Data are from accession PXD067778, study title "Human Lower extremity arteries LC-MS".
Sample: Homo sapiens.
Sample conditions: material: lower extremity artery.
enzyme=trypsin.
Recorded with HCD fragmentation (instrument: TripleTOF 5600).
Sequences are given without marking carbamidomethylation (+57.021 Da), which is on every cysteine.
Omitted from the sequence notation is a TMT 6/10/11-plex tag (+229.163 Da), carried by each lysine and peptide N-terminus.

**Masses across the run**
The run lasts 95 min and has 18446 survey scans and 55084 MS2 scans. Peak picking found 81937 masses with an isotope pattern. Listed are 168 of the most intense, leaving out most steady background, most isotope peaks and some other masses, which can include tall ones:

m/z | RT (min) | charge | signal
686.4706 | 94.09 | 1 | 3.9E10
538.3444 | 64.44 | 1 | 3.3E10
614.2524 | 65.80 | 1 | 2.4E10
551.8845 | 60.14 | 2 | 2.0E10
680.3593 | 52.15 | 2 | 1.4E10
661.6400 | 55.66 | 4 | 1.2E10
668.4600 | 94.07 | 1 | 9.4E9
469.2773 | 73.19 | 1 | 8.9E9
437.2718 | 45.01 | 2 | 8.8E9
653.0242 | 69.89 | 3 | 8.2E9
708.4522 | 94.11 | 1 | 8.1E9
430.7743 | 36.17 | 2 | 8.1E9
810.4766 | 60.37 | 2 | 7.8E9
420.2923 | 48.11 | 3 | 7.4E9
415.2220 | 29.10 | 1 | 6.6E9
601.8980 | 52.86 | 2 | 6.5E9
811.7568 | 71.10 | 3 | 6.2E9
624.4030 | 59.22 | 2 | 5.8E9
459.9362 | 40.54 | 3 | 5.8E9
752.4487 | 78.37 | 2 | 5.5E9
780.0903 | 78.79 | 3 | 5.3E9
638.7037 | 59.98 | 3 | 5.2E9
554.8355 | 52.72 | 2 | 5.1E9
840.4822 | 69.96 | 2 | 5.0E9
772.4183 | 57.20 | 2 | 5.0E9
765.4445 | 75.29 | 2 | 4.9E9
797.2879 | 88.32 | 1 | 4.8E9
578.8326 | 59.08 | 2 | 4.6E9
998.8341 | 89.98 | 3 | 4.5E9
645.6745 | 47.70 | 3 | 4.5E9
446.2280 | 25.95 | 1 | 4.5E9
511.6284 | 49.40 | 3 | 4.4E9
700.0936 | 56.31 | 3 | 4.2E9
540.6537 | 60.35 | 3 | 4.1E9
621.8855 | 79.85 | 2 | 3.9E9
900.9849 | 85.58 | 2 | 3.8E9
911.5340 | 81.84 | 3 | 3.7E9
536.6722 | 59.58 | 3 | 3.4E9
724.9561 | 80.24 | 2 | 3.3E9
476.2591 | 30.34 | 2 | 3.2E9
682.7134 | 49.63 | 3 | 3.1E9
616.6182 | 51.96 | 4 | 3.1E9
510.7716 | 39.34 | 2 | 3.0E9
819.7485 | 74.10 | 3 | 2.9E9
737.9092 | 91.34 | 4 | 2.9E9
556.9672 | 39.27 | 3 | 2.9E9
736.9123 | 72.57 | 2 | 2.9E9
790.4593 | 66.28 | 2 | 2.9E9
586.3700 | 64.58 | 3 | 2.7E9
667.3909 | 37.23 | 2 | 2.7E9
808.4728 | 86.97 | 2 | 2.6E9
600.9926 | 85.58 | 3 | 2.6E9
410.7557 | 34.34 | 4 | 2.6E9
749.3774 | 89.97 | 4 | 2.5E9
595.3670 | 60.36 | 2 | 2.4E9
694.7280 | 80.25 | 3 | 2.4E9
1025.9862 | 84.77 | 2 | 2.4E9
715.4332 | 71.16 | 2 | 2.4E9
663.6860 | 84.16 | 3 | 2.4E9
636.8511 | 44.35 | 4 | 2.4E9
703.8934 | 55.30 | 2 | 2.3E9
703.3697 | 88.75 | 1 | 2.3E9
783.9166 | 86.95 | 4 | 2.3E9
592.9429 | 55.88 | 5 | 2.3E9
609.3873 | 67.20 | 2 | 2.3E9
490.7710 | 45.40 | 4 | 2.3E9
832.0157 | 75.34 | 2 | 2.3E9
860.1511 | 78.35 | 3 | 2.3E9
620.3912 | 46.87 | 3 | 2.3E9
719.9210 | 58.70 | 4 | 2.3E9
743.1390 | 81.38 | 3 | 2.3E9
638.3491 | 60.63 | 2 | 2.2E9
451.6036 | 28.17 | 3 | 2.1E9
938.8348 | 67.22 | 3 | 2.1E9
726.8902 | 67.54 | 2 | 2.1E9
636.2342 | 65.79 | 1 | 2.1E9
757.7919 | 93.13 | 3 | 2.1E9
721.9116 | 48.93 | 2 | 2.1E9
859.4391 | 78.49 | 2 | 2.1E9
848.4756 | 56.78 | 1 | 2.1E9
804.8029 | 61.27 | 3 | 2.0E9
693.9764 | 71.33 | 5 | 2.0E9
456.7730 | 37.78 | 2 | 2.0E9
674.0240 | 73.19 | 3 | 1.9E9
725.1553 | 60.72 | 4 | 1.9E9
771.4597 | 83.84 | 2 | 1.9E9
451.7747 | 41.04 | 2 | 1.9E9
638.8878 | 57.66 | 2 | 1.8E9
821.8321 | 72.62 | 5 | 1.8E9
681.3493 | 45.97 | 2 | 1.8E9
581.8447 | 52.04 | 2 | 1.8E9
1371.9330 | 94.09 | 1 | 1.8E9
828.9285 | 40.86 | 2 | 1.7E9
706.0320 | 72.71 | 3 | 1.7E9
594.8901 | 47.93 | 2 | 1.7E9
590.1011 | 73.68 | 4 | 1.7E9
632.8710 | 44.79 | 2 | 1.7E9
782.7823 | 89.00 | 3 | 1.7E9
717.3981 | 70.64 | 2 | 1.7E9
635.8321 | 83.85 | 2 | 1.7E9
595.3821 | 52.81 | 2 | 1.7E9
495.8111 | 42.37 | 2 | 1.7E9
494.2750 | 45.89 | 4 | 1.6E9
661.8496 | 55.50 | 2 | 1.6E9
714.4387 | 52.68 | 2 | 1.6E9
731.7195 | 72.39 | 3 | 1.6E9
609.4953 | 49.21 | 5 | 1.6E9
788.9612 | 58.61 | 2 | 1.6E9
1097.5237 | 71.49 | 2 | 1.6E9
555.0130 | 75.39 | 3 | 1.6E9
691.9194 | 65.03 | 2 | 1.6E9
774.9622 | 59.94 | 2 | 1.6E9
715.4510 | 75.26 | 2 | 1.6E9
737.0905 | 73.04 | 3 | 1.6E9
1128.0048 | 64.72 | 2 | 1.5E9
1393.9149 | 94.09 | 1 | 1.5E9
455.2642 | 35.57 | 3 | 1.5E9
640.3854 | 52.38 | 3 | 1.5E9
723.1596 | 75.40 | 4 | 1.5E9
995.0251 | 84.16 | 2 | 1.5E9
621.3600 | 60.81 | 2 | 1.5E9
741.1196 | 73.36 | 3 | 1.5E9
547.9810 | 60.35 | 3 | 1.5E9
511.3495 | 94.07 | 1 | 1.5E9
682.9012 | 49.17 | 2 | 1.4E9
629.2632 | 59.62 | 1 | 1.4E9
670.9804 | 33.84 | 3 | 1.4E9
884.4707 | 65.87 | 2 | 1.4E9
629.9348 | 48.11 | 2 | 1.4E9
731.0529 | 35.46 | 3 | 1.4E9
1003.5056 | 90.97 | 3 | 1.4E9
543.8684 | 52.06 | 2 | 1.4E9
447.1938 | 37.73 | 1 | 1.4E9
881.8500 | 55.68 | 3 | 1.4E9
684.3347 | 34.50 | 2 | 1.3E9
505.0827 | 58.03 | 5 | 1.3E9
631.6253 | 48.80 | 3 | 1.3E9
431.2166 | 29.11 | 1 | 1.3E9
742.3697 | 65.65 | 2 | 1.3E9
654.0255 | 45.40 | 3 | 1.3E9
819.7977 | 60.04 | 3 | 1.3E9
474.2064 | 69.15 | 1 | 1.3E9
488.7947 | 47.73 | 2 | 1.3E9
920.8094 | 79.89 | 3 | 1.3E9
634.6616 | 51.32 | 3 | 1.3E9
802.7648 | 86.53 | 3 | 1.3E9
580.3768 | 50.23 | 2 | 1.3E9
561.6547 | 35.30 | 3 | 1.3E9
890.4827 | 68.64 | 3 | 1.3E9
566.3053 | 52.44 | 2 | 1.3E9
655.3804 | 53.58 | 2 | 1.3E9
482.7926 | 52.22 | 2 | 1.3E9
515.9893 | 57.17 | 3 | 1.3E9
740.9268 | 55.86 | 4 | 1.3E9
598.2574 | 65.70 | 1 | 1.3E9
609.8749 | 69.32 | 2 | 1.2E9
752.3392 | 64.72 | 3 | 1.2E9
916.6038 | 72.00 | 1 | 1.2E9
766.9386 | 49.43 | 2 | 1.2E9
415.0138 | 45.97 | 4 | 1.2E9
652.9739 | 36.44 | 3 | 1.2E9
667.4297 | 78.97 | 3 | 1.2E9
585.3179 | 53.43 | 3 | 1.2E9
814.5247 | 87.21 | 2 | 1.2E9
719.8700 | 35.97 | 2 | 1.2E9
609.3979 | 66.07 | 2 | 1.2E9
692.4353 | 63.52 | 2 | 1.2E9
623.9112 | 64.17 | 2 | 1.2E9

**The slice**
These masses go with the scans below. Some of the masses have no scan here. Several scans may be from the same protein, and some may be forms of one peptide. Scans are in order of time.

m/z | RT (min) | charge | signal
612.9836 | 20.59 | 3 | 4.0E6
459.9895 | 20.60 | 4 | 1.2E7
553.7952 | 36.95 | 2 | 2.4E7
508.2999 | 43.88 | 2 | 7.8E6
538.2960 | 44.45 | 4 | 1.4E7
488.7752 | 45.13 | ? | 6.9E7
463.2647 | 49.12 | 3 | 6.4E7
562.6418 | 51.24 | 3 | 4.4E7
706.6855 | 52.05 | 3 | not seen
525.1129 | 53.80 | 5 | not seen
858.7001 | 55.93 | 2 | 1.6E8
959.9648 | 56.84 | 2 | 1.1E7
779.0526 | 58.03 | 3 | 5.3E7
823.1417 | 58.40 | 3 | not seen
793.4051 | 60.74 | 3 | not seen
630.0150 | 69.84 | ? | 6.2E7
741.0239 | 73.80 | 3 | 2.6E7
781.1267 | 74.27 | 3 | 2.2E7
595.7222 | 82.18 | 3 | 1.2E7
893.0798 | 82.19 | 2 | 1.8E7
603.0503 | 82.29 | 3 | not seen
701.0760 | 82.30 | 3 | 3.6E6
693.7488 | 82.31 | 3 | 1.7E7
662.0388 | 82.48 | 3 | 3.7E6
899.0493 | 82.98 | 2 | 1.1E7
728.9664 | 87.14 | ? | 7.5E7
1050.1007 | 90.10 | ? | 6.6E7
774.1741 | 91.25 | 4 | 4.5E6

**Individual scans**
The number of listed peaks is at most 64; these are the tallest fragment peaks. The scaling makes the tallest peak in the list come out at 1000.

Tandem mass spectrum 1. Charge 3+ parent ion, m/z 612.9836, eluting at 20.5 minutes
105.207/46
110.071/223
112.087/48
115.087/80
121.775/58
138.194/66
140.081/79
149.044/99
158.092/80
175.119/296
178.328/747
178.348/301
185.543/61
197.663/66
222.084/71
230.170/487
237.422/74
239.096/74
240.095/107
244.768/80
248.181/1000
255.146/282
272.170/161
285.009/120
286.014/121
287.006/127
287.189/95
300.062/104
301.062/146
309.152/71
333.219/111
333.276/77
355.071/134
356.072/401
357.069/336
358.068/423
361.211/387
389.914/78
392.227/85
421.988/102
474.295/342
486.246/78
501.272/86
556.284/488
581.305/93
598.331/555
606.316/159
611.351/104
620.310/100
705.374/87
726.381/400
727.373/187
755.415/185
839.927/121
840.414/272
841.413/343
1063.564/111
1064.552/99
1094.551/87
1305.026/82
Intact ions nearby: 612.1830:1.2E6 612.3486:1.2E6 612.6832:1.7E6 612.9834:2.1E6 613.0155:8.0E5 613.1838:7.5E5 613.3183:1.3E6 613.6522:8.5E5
Marked peaks:
175.119  y1
272.170  y2
501.272  y4
598.331  y5
727.373  y6
841.413  y7
556.284  y9^2+
361.211  b1
474.295  b2
611.351  b3
726.381  b4
840.414  b5
620.310  b8^2+
158.092  y1-NH3
255.146  y2-NH3
581.305  y5-NH3
333.219  a1
110.071  immonium H
112.087  immonium R-NH3
230.170  whole tag
Sequence: MLHDNRNEPTQPR, probability 99%
Protein: PDZ and LIM domain protein 3 (PDLIM3, Q53GG5)

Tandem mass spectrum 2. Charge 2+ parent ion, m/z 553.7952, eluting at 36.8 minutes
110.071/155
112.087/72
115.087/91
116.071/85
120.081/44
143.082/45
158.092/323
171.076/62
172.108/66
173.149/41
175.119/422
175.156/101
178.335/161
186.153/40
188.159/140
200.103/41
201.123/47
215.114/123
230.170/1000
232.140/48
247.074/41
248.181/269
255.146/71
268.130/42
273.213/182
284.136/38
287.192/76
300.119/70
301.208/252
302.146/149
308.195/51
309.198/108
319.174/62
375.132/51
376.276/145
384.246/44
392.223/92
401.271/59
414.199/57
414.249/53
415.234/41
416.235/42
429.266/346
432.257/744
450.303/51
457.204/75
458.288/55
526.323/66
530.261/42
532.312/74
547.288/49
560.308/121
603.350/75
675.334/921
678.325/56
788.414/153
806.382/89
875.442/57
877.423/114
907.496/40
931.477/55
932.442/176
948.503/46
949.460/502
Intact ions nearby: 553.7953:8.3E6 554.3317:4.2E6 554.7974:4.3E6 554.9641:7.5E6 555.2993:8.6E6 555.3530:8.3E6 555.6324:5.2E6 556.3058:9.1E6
Marked peaks:
175.119  y1
232.140  y2
319.174  y3
432.257  y4
547.288  y5
678.325  y6
806.382  y7
301.208  b1
429.266  b2
560.308  b3
675.334  b4
788.414  b5
875.442  b6
158.092  y1-NH3
215.114  y2-NH3
302.146  y3-NH3
414.249  y4-H2O
415.234  y4-NH3
530.261  y5-NH3
273.213  a1
401.271  a2
532.312  a3
201.123  LS internal
247.074  MD internal
375.132  QMD internal
112.087  immonium R-NH3
230.170  whole tag
Sequence: AQMDLSGR, probability 99%
Protein: Coagulation factor XIII A chain (F13A1, P00488)

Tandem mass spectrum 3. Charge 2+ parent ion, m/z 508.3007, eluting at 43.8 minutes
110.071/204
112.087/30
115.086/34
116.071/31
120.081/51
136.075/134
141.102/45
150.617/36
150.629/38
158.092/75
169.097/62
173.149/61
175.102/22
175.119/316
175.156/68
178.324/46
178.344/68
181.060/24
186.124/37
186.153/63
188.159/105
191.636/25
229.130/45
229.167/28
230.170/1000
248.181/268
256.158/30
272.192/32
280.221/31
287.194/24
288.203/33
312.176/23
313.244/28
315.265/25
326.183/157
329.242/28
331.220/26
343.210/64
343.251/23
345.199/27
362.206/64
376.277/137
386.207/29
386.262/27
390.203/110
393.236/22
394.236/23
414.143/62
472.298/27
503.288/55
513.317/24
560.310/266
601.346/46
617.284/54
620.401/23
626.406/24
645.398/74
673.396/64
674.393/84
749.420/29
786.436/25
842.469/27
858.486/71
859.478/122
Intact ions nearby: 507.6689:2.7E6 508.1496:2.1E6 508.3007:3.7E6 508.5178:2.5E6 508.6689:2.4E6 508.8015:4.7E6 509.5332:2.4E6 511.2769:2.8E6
Marked peaks:
175.119  y1
343.210  y3
513.317  y5
626.406  y6
390.203  b1
503.288  b2
560.310  b3
673.396  b4
158.092  y1-NH3
229.130  y2-NH3
326.183  y3-NH3
362.206  a1
645.398  a4
112.087  immonium R-NH3
230.170  whole tag
Sequence: CLGIPAR, probability 98%
Protein: Coagulation factor XIII A chain (F13A1, P00488) (or a close relative)

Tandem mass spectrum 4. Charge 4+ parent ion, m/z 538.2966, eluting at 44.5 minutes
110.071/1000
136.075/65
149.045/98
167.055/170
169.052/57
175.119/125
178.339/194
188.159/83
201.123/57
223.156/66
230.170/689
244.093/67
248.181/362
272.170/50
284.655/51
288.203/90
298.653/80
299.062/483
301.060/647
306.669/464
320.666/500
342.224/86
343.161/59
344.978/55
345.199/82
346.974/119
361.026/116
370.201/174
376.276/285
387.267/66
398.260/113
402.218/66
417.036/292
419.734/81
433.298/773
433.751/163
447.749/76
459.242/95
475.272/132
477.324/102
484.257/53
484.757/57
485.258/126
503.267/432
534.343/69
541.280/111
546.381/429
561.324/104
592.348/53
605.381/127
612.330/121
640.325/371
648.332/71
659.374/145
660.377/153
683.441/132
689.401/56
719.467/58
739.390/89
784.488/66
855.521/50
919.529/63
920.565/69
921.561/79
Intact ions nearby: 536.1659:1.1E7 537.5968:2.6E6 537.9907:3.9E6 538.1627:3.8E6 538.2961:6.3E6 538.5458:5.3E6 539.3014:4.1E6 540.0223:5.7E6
Marked peaks:
376.276  y1
433.298  y2
546.381  y3
683.441  y4
342.224  y4^2+
784.488  y5
855.521  y6
345.199  b1
402.218  b2
503.267  b3
640.325  b4
320.666  b4^2+
739.390  b5
370.201  b5^2+
419.734  b6^2+
484.257  b7^2+
541.280  b8^2+
648.332  b10^2+
485.258  b3-H2O
475.272  a3
612.330  a4
244.093  EN internal
343.161  VEN internal
110.071  immonium H
230.170  whole tag
484.757  b7^2+ 13C
Sequence: DGTHVVENVDATHIGK, probability 99%
Protein: Coagulation factor XIII A chain (F13A1, P00488)

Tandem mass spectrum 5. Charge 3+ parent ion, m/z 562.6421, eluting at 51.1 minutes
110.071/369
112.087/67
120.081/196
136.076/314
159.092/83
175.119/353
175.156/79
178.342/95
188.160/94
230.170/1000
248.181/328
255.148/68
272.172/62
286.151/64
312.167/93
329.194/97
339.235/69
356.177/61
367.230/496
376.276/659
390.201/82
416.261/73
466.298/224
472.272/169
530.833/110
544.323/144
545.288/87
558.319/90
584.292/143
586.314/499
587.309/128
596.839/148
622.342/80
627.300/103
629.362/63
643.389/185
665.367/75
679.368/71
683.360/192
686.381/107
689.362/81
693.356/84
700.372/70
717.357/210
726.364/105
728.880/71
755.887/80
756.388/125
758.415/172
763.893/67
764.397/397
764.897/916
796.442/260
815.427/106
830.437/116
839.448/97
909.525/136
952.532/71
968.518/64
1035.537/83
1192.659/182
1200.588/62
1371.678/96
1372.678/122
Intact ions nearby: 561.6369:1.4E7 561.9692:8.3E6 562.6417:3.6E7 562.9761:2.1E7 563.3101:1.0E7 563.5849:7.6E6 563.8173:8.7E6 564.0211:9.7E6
Marked peaks:
175.119  y1
416.261  y3
544.323  y4
643.389  y5
758.415  y6
367.230  b1
466.298  b2
629.362  b3
686.381  b4
815.427  b5
286.151  y2-NH3
339.235  a1
110.071  immonium H
112.087  immonium R-NH3
136.076  immonium Y
230.170  whole tag
Sequence: HVYGELDVQIQR, probability 99%
Protein: Coagulation factor XIII A chain (F13A1, P00488)

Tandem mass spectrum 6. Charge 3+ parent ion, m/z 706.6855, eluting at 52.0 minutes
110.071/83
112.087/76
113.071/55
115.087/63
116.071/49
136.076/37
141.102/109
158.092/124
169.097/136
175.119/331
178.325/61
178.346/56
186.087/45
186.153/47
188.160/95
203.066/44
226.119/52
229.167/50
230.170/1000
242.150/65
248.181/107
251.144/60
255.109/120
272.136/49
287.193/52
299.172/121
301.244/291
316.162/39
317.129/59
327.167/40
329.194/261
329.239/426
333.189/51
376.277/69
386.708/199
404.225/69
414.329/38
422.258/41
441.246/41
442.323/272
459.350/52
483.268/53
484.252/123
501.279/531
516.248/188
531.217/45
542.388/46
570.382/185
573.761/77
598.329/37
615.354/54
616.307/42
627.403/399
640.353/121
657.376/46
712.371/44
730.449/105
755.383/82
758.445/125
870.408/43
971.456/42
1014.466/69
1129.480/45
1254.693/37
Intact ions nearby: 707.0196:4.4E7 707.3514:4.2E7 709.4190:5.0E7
Marked peaks:
175.119  y1
333.189  y3
404.225  y4
501.279  y5
251.144  y5^2+
657.376  y6
329.194  y6^2+
386.708  y7^2+
516.248  y10^2+
573.761  y11^2+
329.239  b1
442.323  b2
570.382  b3
627.403  b4
758.445  b5
158.092  y1-NH3
316.162  y3-NH3
483.268  y5-H2O
484.252  y5-NH3
640.353  y6-NH3
755.383  y7-NH3
870.408  y8-NH3
1014.466  y10-NH3
1129.480  y11-NH3
301.244  a1
414.329  a2
542.388  a3
730.449  a5
141.102  PA-CO internal
169.097  PA internal
186.087  QG internal
203.066  SD internal
226.119  PAG internal
242.150  LQ internal
272.136  DR internal
299.172  LQG internal
317.129  QGM internal
327.167  PAGT internal
112.087  immonium R-NH3
230.170  whole tag
Sequence: VLQGMVDDGSDDRPAGTR, probability 99%
Protein: PDZ and LIM domain protein 3 (PDLIM3, Q53GG5)

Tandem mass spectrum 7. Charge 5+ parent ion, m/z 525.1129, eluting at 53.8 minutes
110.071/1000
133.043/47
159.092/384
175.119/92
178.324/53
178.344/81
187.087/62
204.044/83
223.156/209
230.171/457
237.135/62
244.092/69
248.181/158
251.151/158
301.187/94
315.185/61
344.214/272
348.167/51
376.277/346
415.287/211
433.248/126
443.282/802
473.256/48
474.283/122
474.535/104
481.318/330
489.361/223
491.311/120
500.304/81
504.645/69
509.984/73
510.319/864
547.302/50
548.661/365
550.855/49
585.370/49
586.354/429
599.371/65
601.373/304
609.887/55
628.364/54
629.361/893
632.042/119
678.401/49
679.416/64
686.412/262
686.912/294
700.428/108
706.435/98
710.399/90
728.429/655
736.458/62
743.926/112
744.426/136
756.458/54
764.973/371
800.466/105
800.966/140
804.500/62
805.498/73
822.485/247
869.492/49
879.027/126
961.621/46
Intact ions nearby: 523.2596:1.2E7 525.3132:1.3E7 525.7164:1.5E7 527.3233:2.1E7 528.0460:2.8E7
Marked peaks:
376.277  y1
961.621  y4
481.318  y4^2+
609.887  y6^2+
736.458  y9^2+
491.311  y9^3+
764.973  y10^2+
510.319  y10^3+
822.485  y11^2+
548.661  y11^3+
879.027  y12^2+
586.354  y12^3+
632.042  y13^3+
344.214  b1
443.282  b2
629.361  b3
728.429  b4
433.248  b5^2+
547.302  b7^2+
550.855  y5-NH3^2+
679.416  y8-NH3^2+
756.458  y10-NH3^2+
415.287  a2
601.373  a3
223.156  HL-CO internal
237.135  VH internal
251.151  HL internal
110.071  immonium H
159.092  immonium W
230.171  whole tag
Sequence: NVWVHLDGPGVTRPMKK, probability 99%
Protein: Coagulation factor XIII A chain (F13A1, P00488)

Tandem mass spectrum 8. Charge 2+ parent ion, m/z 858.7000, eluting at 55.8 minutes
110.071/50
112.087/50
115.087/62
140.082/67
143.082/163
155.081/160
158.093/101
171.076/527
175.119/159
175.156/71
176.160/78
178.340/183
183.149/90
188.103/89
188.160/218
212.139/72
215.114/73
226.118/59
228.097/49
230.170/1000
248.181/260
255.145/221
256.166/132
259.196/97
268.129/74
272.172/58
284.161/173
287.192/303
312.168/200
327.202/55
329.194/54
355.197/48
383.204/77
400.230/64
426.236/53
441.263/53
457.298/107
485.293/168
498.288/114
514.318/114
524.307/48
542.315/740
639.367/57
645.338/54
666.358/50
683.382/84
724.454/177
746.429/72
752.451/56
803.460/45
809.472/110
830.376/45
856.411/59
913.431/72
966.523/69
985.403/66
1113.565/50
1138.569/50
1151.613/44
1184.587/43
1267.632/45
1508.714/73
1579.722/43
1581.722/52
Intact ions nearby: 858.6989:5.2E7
Marked peaks: none
Sequence: not identified

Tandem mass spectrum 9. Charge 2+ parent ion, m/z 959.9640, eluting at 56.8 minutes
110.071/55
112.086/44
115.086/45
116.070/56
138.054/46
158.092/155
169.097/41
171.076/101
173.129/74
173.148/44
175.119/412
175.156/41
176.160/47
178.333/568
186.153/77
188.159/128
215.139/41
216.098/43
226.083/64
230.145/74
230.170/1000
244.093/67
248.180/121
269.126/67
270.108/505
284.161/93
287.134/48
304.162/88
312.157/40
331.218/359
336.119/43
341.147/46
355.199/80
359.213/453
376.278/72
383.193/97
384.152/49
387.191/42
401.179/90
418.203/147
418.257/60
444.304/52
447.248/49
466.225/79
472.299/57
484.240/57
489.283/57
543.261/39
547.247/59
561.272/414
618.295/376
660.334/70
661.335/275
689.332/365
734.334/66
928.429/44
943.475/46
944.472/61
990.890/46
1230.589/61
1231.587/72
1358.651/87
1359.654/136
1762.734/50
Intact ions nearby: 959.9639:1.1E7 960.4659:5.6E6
Marked peaks:
175.119  y1
304.162  y2
418.203  y3
547.247  y4
660.334  y5
1230.589  y11
1358.651  y13
359.213  b1
561.272  b3
618.295  b4
689.332  b5
158.092  y1-NH3
287.134  y2-NH3
401.179  y3-NH3
943.475  y8-H2O
944.472  y8-NH3
543.261  b3-H2O
331.218  a1
418.257  a2
661.335  a5
169.097  AP internal
215.139  LT internal
216.098  EN-CO internal
226.083  EN-H2O internal
244.093  EN internal
270.108  PGD internal
341.147  DGAP internal
383.193  PGDL internal
484.240  PGDLT internal
112.086  immonium R-NH3
230.170  whole tag
1231.587  y11 13C
1359.654  y13 13C
Sequence: ESDGAPGDLTSLENER, probability 99%
Protein: Sorbin and SH3 domain-containing protein 1 (SORBS1, Q9BX66)

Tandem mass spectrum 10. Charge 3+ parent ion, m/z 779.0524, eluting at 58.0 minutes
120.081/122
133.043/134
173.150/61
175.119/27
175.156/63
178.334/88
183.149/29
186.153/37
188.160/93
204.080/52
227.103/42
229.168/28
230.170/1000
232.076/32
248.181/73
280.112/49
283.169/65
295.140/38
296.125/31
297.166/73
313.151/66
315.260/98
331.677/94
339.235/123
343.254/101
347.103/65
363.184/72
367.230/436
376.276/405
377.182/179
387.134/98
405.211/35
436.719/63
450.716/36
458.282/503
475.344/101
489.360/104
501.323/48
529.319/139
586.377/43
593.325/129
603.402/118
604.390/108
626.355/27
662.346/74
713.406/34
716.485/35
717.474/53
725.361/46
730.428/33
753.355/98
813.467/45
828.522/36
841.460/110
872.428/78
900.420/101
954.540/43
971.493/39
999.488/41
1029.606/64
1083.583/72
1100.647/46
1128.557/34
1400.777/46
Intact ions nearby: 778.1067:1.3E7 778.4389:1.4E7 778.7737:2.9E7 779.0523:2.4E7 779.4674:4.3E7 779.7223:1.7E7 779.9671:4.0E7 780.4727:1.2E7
Marked peaks:
376.276  y1
489.360  y2
603.402  y3
716.485  y4
367.230  b1
593.325  b3
297.166  b3^2+
753.355  b4
377.182  b4^2+
900.420  b5
450.716  b5^2+
999.488  b6
586.377  y3-NH3
339.235  a1
725.361  a4
872.428  a5
971.493  a6
347.103  CAD internal
387.134  PEC internal
120.081  immonium F
133.043  immonium C(cam)
230.170  whole tag
Sequence: HPECFVCADCNLNLK, probability 99%
Protein: PDZ and LIM domain protein 3 (PDLIM3, Q53GG5)

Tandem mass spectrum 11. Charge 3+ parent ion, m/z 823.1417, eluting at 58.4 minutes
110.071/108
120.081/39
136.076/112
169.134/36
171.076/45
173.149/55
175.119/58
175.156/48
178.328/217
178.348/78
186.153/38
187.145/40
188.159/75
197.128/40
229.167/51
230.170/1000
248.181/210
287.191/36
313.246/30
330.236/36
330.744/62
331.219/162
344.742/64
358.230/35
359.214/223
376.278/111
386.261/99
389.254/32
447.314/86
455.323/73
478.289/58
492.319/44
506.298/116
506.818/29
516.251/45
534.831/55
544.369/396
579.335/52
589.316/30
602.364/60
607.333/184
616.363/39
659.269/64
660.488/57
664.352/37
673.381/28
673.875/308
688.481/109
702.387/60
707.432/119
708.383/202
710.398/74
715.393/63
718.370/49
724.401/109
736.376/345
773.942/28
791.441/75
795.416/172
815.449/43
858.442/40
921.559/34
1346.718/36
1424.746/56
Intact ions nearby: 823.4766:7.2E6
Marked peaks:
447.314  y2
544.369  y3
707.432  y4
921.559  y6
331.219  b1
688.481  b2
344.742  b2^2+
534.831  b6^2+
616.363  b7^2+
673.875  b8^2+
724.401  b9^2+
773.942  b10^2+
715.393  b9-H2O^2+
815.449  b11-H2O^2+
660.488  a2
659.269  PPEGYD internal
136.076  immonium Y
230.170  whole tag
Sequence: TKPPEGYDTVTLYPKA, probability 99%
Protein: PDZ and LIM domain protein 3 (PDLIM3, Q53GG5)

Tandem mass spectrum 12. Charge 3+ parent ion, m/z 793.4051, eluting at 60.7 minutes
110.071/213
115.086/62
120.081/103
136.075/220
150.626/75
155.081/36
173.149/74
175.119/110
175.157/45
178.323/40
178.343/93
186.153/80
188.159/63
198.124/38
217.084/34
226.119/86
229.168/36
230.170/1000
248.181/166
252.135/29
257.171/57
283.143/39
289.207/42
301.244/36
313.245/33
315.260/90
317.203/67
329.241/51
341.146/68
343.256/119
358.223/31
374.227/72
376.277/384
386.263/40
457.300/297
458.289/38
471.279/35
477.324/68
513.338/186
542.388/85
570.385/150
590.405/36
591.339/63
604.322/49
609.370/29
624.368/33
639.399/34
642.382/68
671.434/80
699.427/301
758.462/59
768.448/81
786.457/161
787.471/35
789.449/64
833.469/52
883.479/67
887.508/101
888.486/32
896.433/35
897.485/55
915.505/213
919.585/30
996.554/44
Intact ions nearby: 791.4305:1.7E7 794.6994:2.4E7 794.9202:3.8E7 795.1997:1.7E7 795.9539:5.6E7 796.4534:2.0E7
Marked peaks:
376.277  y1
513.338  y2
257.171  y2^2+
642.382  y3
789.449  y4
343.256  b1
457.300  b2
570.385  b3
699.427  b4
786.457  b5
915.505  b6
624.368  y3-H2O
768.448  b5-H2O
897.485  b6-H2O
315.260  a1
542.388  a3
671.434  a4
758.462  a5
887.508  a6
198.124  PQ-CO internal
217.084  ES internal
226.119  PQ internal
341.146  PQD internal
110.071  immonium H
120.081  immonium F
136.075  immonium Y
230.170  whole tag
Sequence: INLESEPQDGNYFEHK, probability 99%
Protein: PDZ and LIM domain protein 3 (PDLIM3, Q53GG5)

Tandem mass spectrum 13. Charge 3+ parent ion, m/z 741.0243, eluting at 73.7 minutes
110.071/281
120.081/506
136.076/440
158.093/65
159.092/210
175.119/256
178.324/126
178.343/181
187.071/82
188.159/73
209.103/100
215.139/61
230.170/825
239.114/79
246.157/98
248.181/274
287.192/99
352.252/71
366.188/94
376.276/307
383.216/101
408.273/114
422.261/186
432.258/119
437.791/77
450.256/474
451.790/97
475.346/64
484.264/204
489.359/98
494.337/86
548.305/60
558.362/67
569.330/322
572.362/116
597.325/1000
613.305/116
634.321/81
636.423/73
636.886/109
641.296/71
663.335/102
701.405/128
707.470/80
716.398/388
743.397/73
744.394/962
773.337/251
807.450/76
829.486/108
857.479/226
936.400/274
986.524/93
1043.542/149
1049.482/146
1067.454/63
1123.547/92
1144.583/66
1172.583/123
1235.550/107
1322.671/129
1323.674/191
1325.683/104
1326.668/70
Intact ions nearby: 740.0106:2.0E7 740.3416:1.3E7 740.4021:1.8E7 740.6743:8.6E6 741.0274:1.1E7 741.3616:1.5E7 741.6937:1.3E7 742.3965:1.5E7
Marked peaks:
175.119  y1
246.157  y2
383.216  y3
484.264  y4
613.305  y5
773.337  y6
936.400  y7
1049.482  y8
1235.550  y10
287.192  b1
450.256  b2
597.325  b3
744.394  b4
857.479  b5
986.524  b6
1043.542  b7
1172.583  b8
158.093  y1-NH3
366.188  y3-NH3
422.261  a2
569.330  a3
716.398  a4
829.486  a5
1144.583  a8
187.071  EG internal
209.103  HA internal
239.114  TH internal
110.071  immonium H
120.081  immonium F
136.076  immonium Y
230.170  whole tag
Sequence: GYFFIEGELYCETHAR, probability 99%
Protein: PDZ and LIM domain protein 3 (PDLIM3, Q53GG5)

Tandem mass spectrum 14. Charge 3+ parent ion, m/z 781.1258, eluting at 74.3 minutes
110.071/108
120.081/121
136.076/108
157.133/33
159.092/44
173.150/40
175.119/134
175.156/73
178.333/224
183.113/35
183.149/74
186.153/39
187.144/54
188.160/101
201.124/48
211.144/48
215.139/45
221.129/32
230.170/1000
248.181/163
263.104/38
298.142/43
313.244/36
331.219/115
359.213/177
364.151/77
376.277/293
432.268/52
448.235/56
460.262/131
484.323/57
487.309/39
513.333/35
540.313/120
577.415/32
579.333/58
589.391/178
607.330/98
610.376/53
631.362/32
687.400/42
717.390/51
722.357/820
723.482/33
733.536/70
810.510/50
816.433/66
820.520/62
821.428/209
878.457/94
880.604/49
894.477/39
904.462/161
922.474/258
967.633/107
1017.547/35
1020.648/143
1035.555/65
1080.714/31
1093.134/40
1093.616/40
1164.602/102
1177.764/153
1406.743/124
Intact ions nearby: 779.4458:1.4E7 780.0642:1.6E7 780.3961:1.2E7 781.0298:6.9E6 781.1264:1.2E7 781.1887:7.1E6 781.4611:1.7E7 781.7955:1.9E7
Marked peaks:
376.277  y1
733.536  y2
880.604  y3
967.633  y4
484.323  y4^2+
1080.714  y5
1177.764  y6
589.391  y6^2+
810.510  y10^2+
359.213  b1
460.262  b2
607.330  b3
722.357  b4
821.428  b5
922.474  b6
1035.555  b7
1164.602  b8
904.462  b6-H2O
1017.547  b7-H2O
331.219  a1
432.268  a2
579.333  a3
894.477  a6
183.113  VT-H2O internal
183.149  PL-CO internal
187.144  TL-CO internal
201.124  VT internal
211.144  PL internal
215.139  TL internal
263.104  FD internal
364.151  TFD internal
120.081  immonium F
230.170  whole tag
Sequence: ETFDVTLEPLSFKK, probability 99%
Protein: Coagulation factor XIII A chain (F13A1, P00488)

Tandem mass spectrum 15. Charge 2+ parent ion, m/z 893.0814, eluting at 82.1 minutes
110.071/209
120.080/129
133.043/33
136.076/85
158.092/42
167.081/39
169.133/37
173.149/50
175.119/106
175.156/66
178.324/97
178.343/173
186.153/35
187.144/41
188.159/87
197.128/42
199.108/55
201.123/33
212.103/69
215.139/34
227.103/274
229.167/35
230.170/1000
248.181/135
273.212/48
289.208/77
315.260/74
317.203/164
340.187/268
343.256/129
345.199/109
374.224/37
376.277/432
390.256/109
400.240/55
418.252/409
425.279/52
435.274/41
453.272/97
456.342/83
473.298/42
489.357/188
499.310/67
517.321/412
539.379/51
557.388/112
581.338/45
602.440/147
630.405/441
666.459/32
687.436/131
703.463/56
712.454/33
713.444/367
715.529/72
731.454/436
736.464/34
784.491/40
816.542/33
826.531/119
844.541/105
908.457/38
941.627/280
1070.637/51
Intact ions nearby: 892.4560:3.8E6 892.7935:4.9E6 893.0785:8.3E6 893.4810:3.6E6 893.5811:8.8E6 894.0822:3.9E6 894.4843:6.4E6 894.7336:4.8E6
Marked peaks:
376.277  y1
489.357  y2
602.440  y3
715.529  y4
941.627  y6
317.203  b1
418.252  b2
517.321  b3
630.405  b4
731.454  b5
844.541  b6
1070.637  b8
400.240  b2-H2O
499.310  b3-H2O
713.444  b5-H2O
826.531  b6-H2O
289.208  a1
390.256  a2
703.463  a5
816.542  a6
187.144  LT-CO internal
197.128  LT-H2O internal
199.108  PE-CO internal
201.123  TV internal
215.139  LT internal
227.103  PE internal
340.187  IPE internal
425.279  LTIP internal
453.272  IPEI internal
230.170  whole tag
Sequence: STVLTIPEIIIK, probability 99%
Protein: Coagulation factor XIII A chain (F13A1, P00488)

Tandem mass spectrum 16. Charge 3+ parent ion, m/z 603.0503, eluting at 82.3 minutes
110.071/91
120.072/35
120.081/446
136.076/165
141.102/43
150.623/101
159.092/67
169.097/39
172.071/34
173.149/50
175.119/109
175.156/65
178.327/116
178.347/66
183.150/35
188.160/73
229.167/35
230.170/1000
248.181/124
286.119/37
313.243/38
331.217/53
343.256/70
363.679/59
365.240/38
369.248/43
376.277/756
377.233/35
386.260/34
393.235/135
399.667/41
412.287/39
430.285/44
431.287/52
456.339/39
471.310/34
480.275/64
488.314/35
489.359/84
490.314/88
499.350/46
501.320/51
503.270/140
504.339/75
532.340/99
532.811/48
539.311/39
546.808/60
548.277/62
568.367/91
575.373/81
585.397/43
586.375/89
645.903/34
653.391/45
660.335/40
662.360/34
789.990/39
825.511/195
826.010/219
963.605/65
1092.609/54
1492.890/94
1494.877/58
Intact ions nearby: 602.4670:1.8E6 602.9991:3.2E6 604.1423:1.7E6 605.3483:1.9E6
Marked peaks:
376.277  y1
489.359  y2
963.605  y6
1092.609  b8
230.170  whole tag
Sequence: STVLTIPEIIIK with a sodium ion in place of a proton (+21.982 Da) (unlocalised), probability 40%
Protein: Coagulation factor XIII A chain (F13A1, P00488), if the peptide is right

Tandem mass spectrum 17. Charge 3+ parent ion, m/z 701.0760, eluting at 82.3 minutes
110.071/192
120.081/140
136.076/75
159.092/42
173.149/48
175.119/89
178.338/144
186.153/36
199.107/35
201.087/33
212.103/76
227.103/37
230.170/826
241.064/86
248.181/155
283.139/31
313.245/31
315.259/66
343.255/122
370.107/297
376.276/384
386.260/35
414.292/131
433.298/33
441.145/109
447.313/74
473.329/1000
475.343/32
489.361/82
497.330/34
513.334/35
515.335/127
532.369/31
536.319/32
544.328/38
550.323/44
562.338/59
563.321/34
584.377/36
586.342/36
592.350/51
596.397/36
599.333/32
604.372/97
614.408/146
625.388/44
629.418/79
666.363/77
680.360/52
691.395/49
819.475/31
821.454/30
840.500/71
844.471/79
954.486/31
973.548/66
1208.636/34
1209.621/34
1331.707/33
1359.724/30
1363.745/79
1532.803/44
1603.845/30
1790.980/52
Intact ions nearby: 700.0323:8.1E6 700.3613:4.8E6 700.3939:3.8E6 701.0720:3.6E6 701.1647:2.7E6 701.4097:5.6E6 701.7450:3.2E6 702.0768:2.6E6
Marked peaks:
376.276  y1
475.343  y2
532.369  y3
629.418  y4
1363.745  y10
844.471  y13^2+
343.255  b1
414.292  b2
625.388  b4
1359.724  b10
515.335  y3-NH3
315.259  a1
230.170  whole tag
Sequence: LAPNIPLEMELPGVK with a sodium ion in place of a proton (+21.982 Da); the site is not settled, probability 90%
Protein: PDZ and LIM domain protein 3 (PDLIM3, Q53GG5)

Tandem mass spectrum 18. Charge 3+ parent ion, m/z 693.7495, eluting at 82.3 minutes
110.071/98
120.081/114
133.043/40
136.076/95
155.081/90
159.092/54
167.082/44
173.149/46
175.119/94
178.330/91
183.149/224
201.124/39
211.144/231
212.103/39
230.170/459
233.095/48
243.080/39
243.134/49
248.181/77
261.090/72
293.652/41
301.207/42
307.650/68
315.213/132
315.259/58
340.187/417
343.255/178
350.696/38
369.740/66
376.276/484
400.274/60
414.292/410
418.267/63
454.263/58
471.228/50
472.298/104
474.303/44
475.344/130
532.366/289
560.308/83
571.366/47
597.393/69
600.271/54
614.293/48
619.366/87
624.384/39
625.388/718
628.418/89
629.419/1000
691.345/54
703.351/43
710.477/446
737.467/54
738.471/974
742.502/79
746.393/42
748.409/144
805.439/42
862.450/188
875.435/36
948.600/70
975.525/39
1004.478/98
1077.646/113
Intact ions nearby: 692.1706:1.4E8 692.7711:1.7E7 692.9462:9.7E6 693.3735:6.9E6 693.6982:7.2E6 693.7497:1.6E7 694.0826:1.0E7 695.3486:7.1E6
Compared with scan 17, this peptide measures about 21.98 Da lighter. Shared peaks include that scan's b1, b2, b4, y1, y2, y3 and y4.
Marked peaks:
376.276  y1
475.344  y2
532.366  y3
629.419  y4
315.213  y4^2+
742.502  y5
343.255  b1
414.292  b2
625.388  b4
738.471  b5
948.600  b7
1077.646  b8
315.259  a1
597.393  a4
710.477  a5
155.081  PG internal
183.149  IP-CO internal
211.144  IP internal
212.103  PN internal
233.095  EM-CO internal
243.080  EM-H2O internal
243.134  LE internal
261.090  EM internal
340.187  PLE internal
471.228  PLEM internal
600.271  PLEME internal
230.170  whole tag
Sequence: LAPNIPLEMELPGVK, probability 99%
Protein: PDZ and LIM domain protein 3 (PDLIM3, Q53GG5)

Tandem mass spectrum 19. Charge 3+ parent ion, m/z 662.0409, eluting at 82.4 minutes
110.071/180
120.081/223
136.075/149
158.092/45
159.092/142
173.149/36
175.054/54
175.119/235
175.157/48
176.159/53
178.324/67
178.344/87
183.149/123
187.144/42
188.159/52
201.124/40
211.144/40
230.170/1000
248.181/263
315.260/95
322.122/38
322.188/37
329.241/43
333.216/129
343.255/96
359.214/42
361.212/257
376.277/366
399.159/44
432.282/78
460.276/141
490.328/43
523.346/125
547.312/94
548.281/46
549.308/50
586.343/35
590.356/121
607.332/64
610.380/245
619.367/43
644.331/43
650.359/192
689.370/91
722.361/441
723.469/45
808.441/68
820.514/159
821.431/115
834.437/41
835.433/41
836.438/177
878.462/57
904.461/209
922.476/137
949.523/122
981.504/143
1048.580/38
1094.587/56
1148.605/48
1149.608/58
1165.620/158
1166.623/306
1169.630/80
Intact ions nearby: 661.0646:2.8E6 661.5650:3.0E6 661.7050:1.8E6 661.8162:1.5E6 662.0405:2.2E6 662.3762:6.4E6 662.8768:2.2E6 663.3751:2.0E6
Compared with scan 14, the neutral mass is about 357.25 Da lighter. Recurring here: that scan's b1, b3, b4, b5, b6 and y1. Shifted by that mass: that scan's y3 to 523.346 (y2 here), y4 to 610.380 (y3 here), y5 to 723.469 (y4 here), y6 to 820.514 (y5 here).
Marked peaks:
376.277  y1
523.346  y2
610.380  y3
723.469  y4
820.514  y5
359.214  b1
607.332  b3
722.361  b4
821.431  b5
922.476  b6
904.461  b6-H2O
120.081  immonium F
230.170  whole tag
Sequence: ETFDVTLEPLSFK, probability 99%
Protein: Coagulation factor XIII A chain (F13A1, P00488)

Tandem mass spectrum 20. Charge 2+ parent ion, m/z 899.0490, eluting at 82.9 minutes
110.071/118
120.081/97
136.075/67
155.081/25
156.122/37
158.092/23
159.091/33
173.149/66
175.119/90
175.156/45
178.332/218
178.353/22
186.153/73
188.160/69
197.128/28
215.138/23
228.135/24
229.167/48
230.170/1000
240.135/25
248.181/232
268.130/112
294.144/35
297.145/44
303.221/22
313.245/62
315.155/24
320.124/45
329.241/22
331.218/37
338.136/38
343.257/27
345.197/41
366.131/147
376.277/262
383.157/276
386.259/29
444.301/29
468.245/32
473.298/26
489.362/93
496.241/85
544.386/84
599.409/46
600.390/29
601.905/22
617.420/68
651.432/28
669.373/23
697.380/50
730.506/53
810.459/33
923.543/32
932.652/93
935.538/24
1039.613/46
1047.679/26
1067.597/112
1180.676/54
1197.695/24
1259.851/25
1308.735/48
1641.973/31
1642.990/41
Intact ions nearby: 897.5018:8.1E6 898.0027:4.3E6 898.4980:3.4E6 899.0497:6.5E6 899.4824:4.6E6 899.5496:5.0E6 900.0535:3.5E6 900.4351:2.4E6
Marked peaks:
376.277  y1
489.362  y2
617.420  y3
730.506  y4
329.241  b1
1067.597  b8
1180.676  b9
1308.735  b10
599.409  y3-H2O
600.390  y3-NH3
110.071  immonium H
230.170  whole tag
Sequence: VLGNM[Oxidation]VHAIQIK, probability 90%
Protein: Neurofibromin (NF1, P21359)

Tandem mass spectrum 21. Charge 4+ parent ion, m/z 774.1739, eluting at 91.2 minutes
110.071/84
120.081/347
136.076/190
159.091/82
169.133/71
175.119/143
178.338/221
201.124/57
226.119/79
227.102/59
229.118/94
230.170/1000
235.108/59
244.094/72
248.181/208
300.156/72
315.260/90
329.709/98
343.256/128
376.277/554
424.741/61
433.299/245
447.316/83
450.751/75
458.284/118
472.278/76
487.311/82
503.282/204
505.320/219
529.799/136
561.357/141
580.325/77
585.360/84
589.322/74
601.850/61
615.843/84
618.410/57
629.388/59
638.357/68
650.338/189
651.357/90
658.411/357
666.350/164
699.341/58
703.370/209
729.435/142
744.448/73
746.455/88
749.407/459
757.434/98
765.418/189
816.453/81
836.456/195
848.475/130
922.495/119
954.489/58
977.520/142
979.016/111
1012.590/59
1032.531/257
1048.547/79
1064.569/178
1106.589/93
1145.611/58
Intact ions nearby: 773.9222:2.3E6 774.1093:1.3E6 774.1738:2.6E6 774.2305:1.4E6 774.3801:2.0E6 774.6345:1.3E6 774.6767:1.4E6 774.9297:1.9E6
Marked peaks:
376.277  y1
433.299  y2
561.357  y3
658.411  y4
329.709  y4^2+
343.256  b1
458.284  b2
589.322  b3
703.370  b4
816.453  b5
1032.531  b7
1145.611  b8
979.016  b15^2+
315.260  a1
300.156  LGE internal
159.091  immonium W
230.170  whole tag
Sequence: IDMNLTDLLGELQRDPWPVPQGK, probability 99%
Protein: Protein transport protein Sec23A (SEC23A, Q15436)

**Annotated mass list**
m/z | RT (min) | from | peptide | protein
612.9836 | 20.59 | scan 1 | MLHDNRNEPTQPR | PDLIM3
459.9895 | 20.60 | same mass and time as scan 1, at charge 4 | MLHDNRNEPTQPR | PDLIM3
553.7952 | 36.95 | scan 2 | AQMDLSGR | F13A1
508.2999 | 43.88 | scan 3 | CLGIPAR | F13A1 (or a close relative)
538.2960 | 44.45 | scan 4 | DGTHVVENVDATHIGK | F13A1
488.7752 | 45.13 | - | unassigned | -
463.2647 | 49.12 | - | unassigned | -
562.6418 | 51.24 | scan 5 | HVYGELDVQIQR | F13A1
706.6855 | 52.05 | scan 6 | VLQGMVDDGSDDRPAGTR | PDLIM3
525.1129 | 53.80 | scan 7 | NVWVHLDGPGVTRPMKK | F13A1
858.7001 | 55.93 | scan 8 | unassigned | -
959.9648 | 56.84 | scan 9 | ESDGAPGDLTSLENER | SORBS1
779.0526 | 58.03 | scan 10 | HPECFVCADCNLNLK | PDLIM3
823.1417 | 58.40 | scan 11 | TKPPEGYDTVTLYPKA | PDLIM3
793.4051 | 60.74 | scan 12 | INLESEPQDGNYFEHK | PDLIM3
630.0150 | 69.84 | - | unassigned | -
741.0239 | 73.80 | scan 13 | GYFFIEGELYCETHAR | PDLIM3
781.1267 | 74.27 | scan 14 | ETFDVTLEPLSFKK | F13A1
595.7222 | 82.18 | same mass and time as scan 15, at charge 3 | STVLTIPEIIIK | F13A1
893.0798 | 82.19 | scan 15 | STVLTIPEIIIK | F13A1
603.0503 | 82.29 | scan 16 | STVLTIPEIIIK with a sodium ion in place of a proton (+21.982 Da) (unlocalised) (only a guess) | F13A1, if the peptide is right
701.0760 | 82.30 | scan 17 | LAPNIPLEMELPGVK with a sodium ion in place of a proton (+21.982 Da); the site is not settled | PDLIM3
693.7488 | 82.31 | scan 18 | LAPNIPLEMELPGVK | PDLIM3
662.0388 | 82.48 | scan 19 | ETFDVTLEPLSFK | F13A1
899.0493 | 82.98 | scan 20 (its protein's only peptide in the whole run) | VLGNM[Oxidation]VHAIQIK | NF1 (rests on one peptide)
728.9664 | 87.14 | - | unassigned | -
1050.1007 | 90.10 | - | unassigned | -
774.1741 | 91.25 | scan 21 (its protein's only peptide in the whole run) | IDMNLTDLLGELQRDPWPVPQGK | SEC23A (rests on one peptide)

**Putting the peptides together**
- Scans 1, 6, 10, 11, 12, 13, 17 and 18: 7 peptides of PDZ and LIM domain protein 3 (PDLIM3, Q53GG5). These scans cover residues 103-118, 170-184, 236-248, 255-272, 314-328, 331-346 and 349-364 of its 364 residues.
- Scans 2, 3, 4, 5, 7, 14, 15 and 19: 8 peptides of Coagulation factor XIII A chain (F13A1, P00488). These scans cover residues 246-253, 328-334, 448-463, 572-585, 625-636, 663-679 and 717-728 of its 732 residues. 1 of the peptides could also come from a close relative. Scan 16 may belong here too.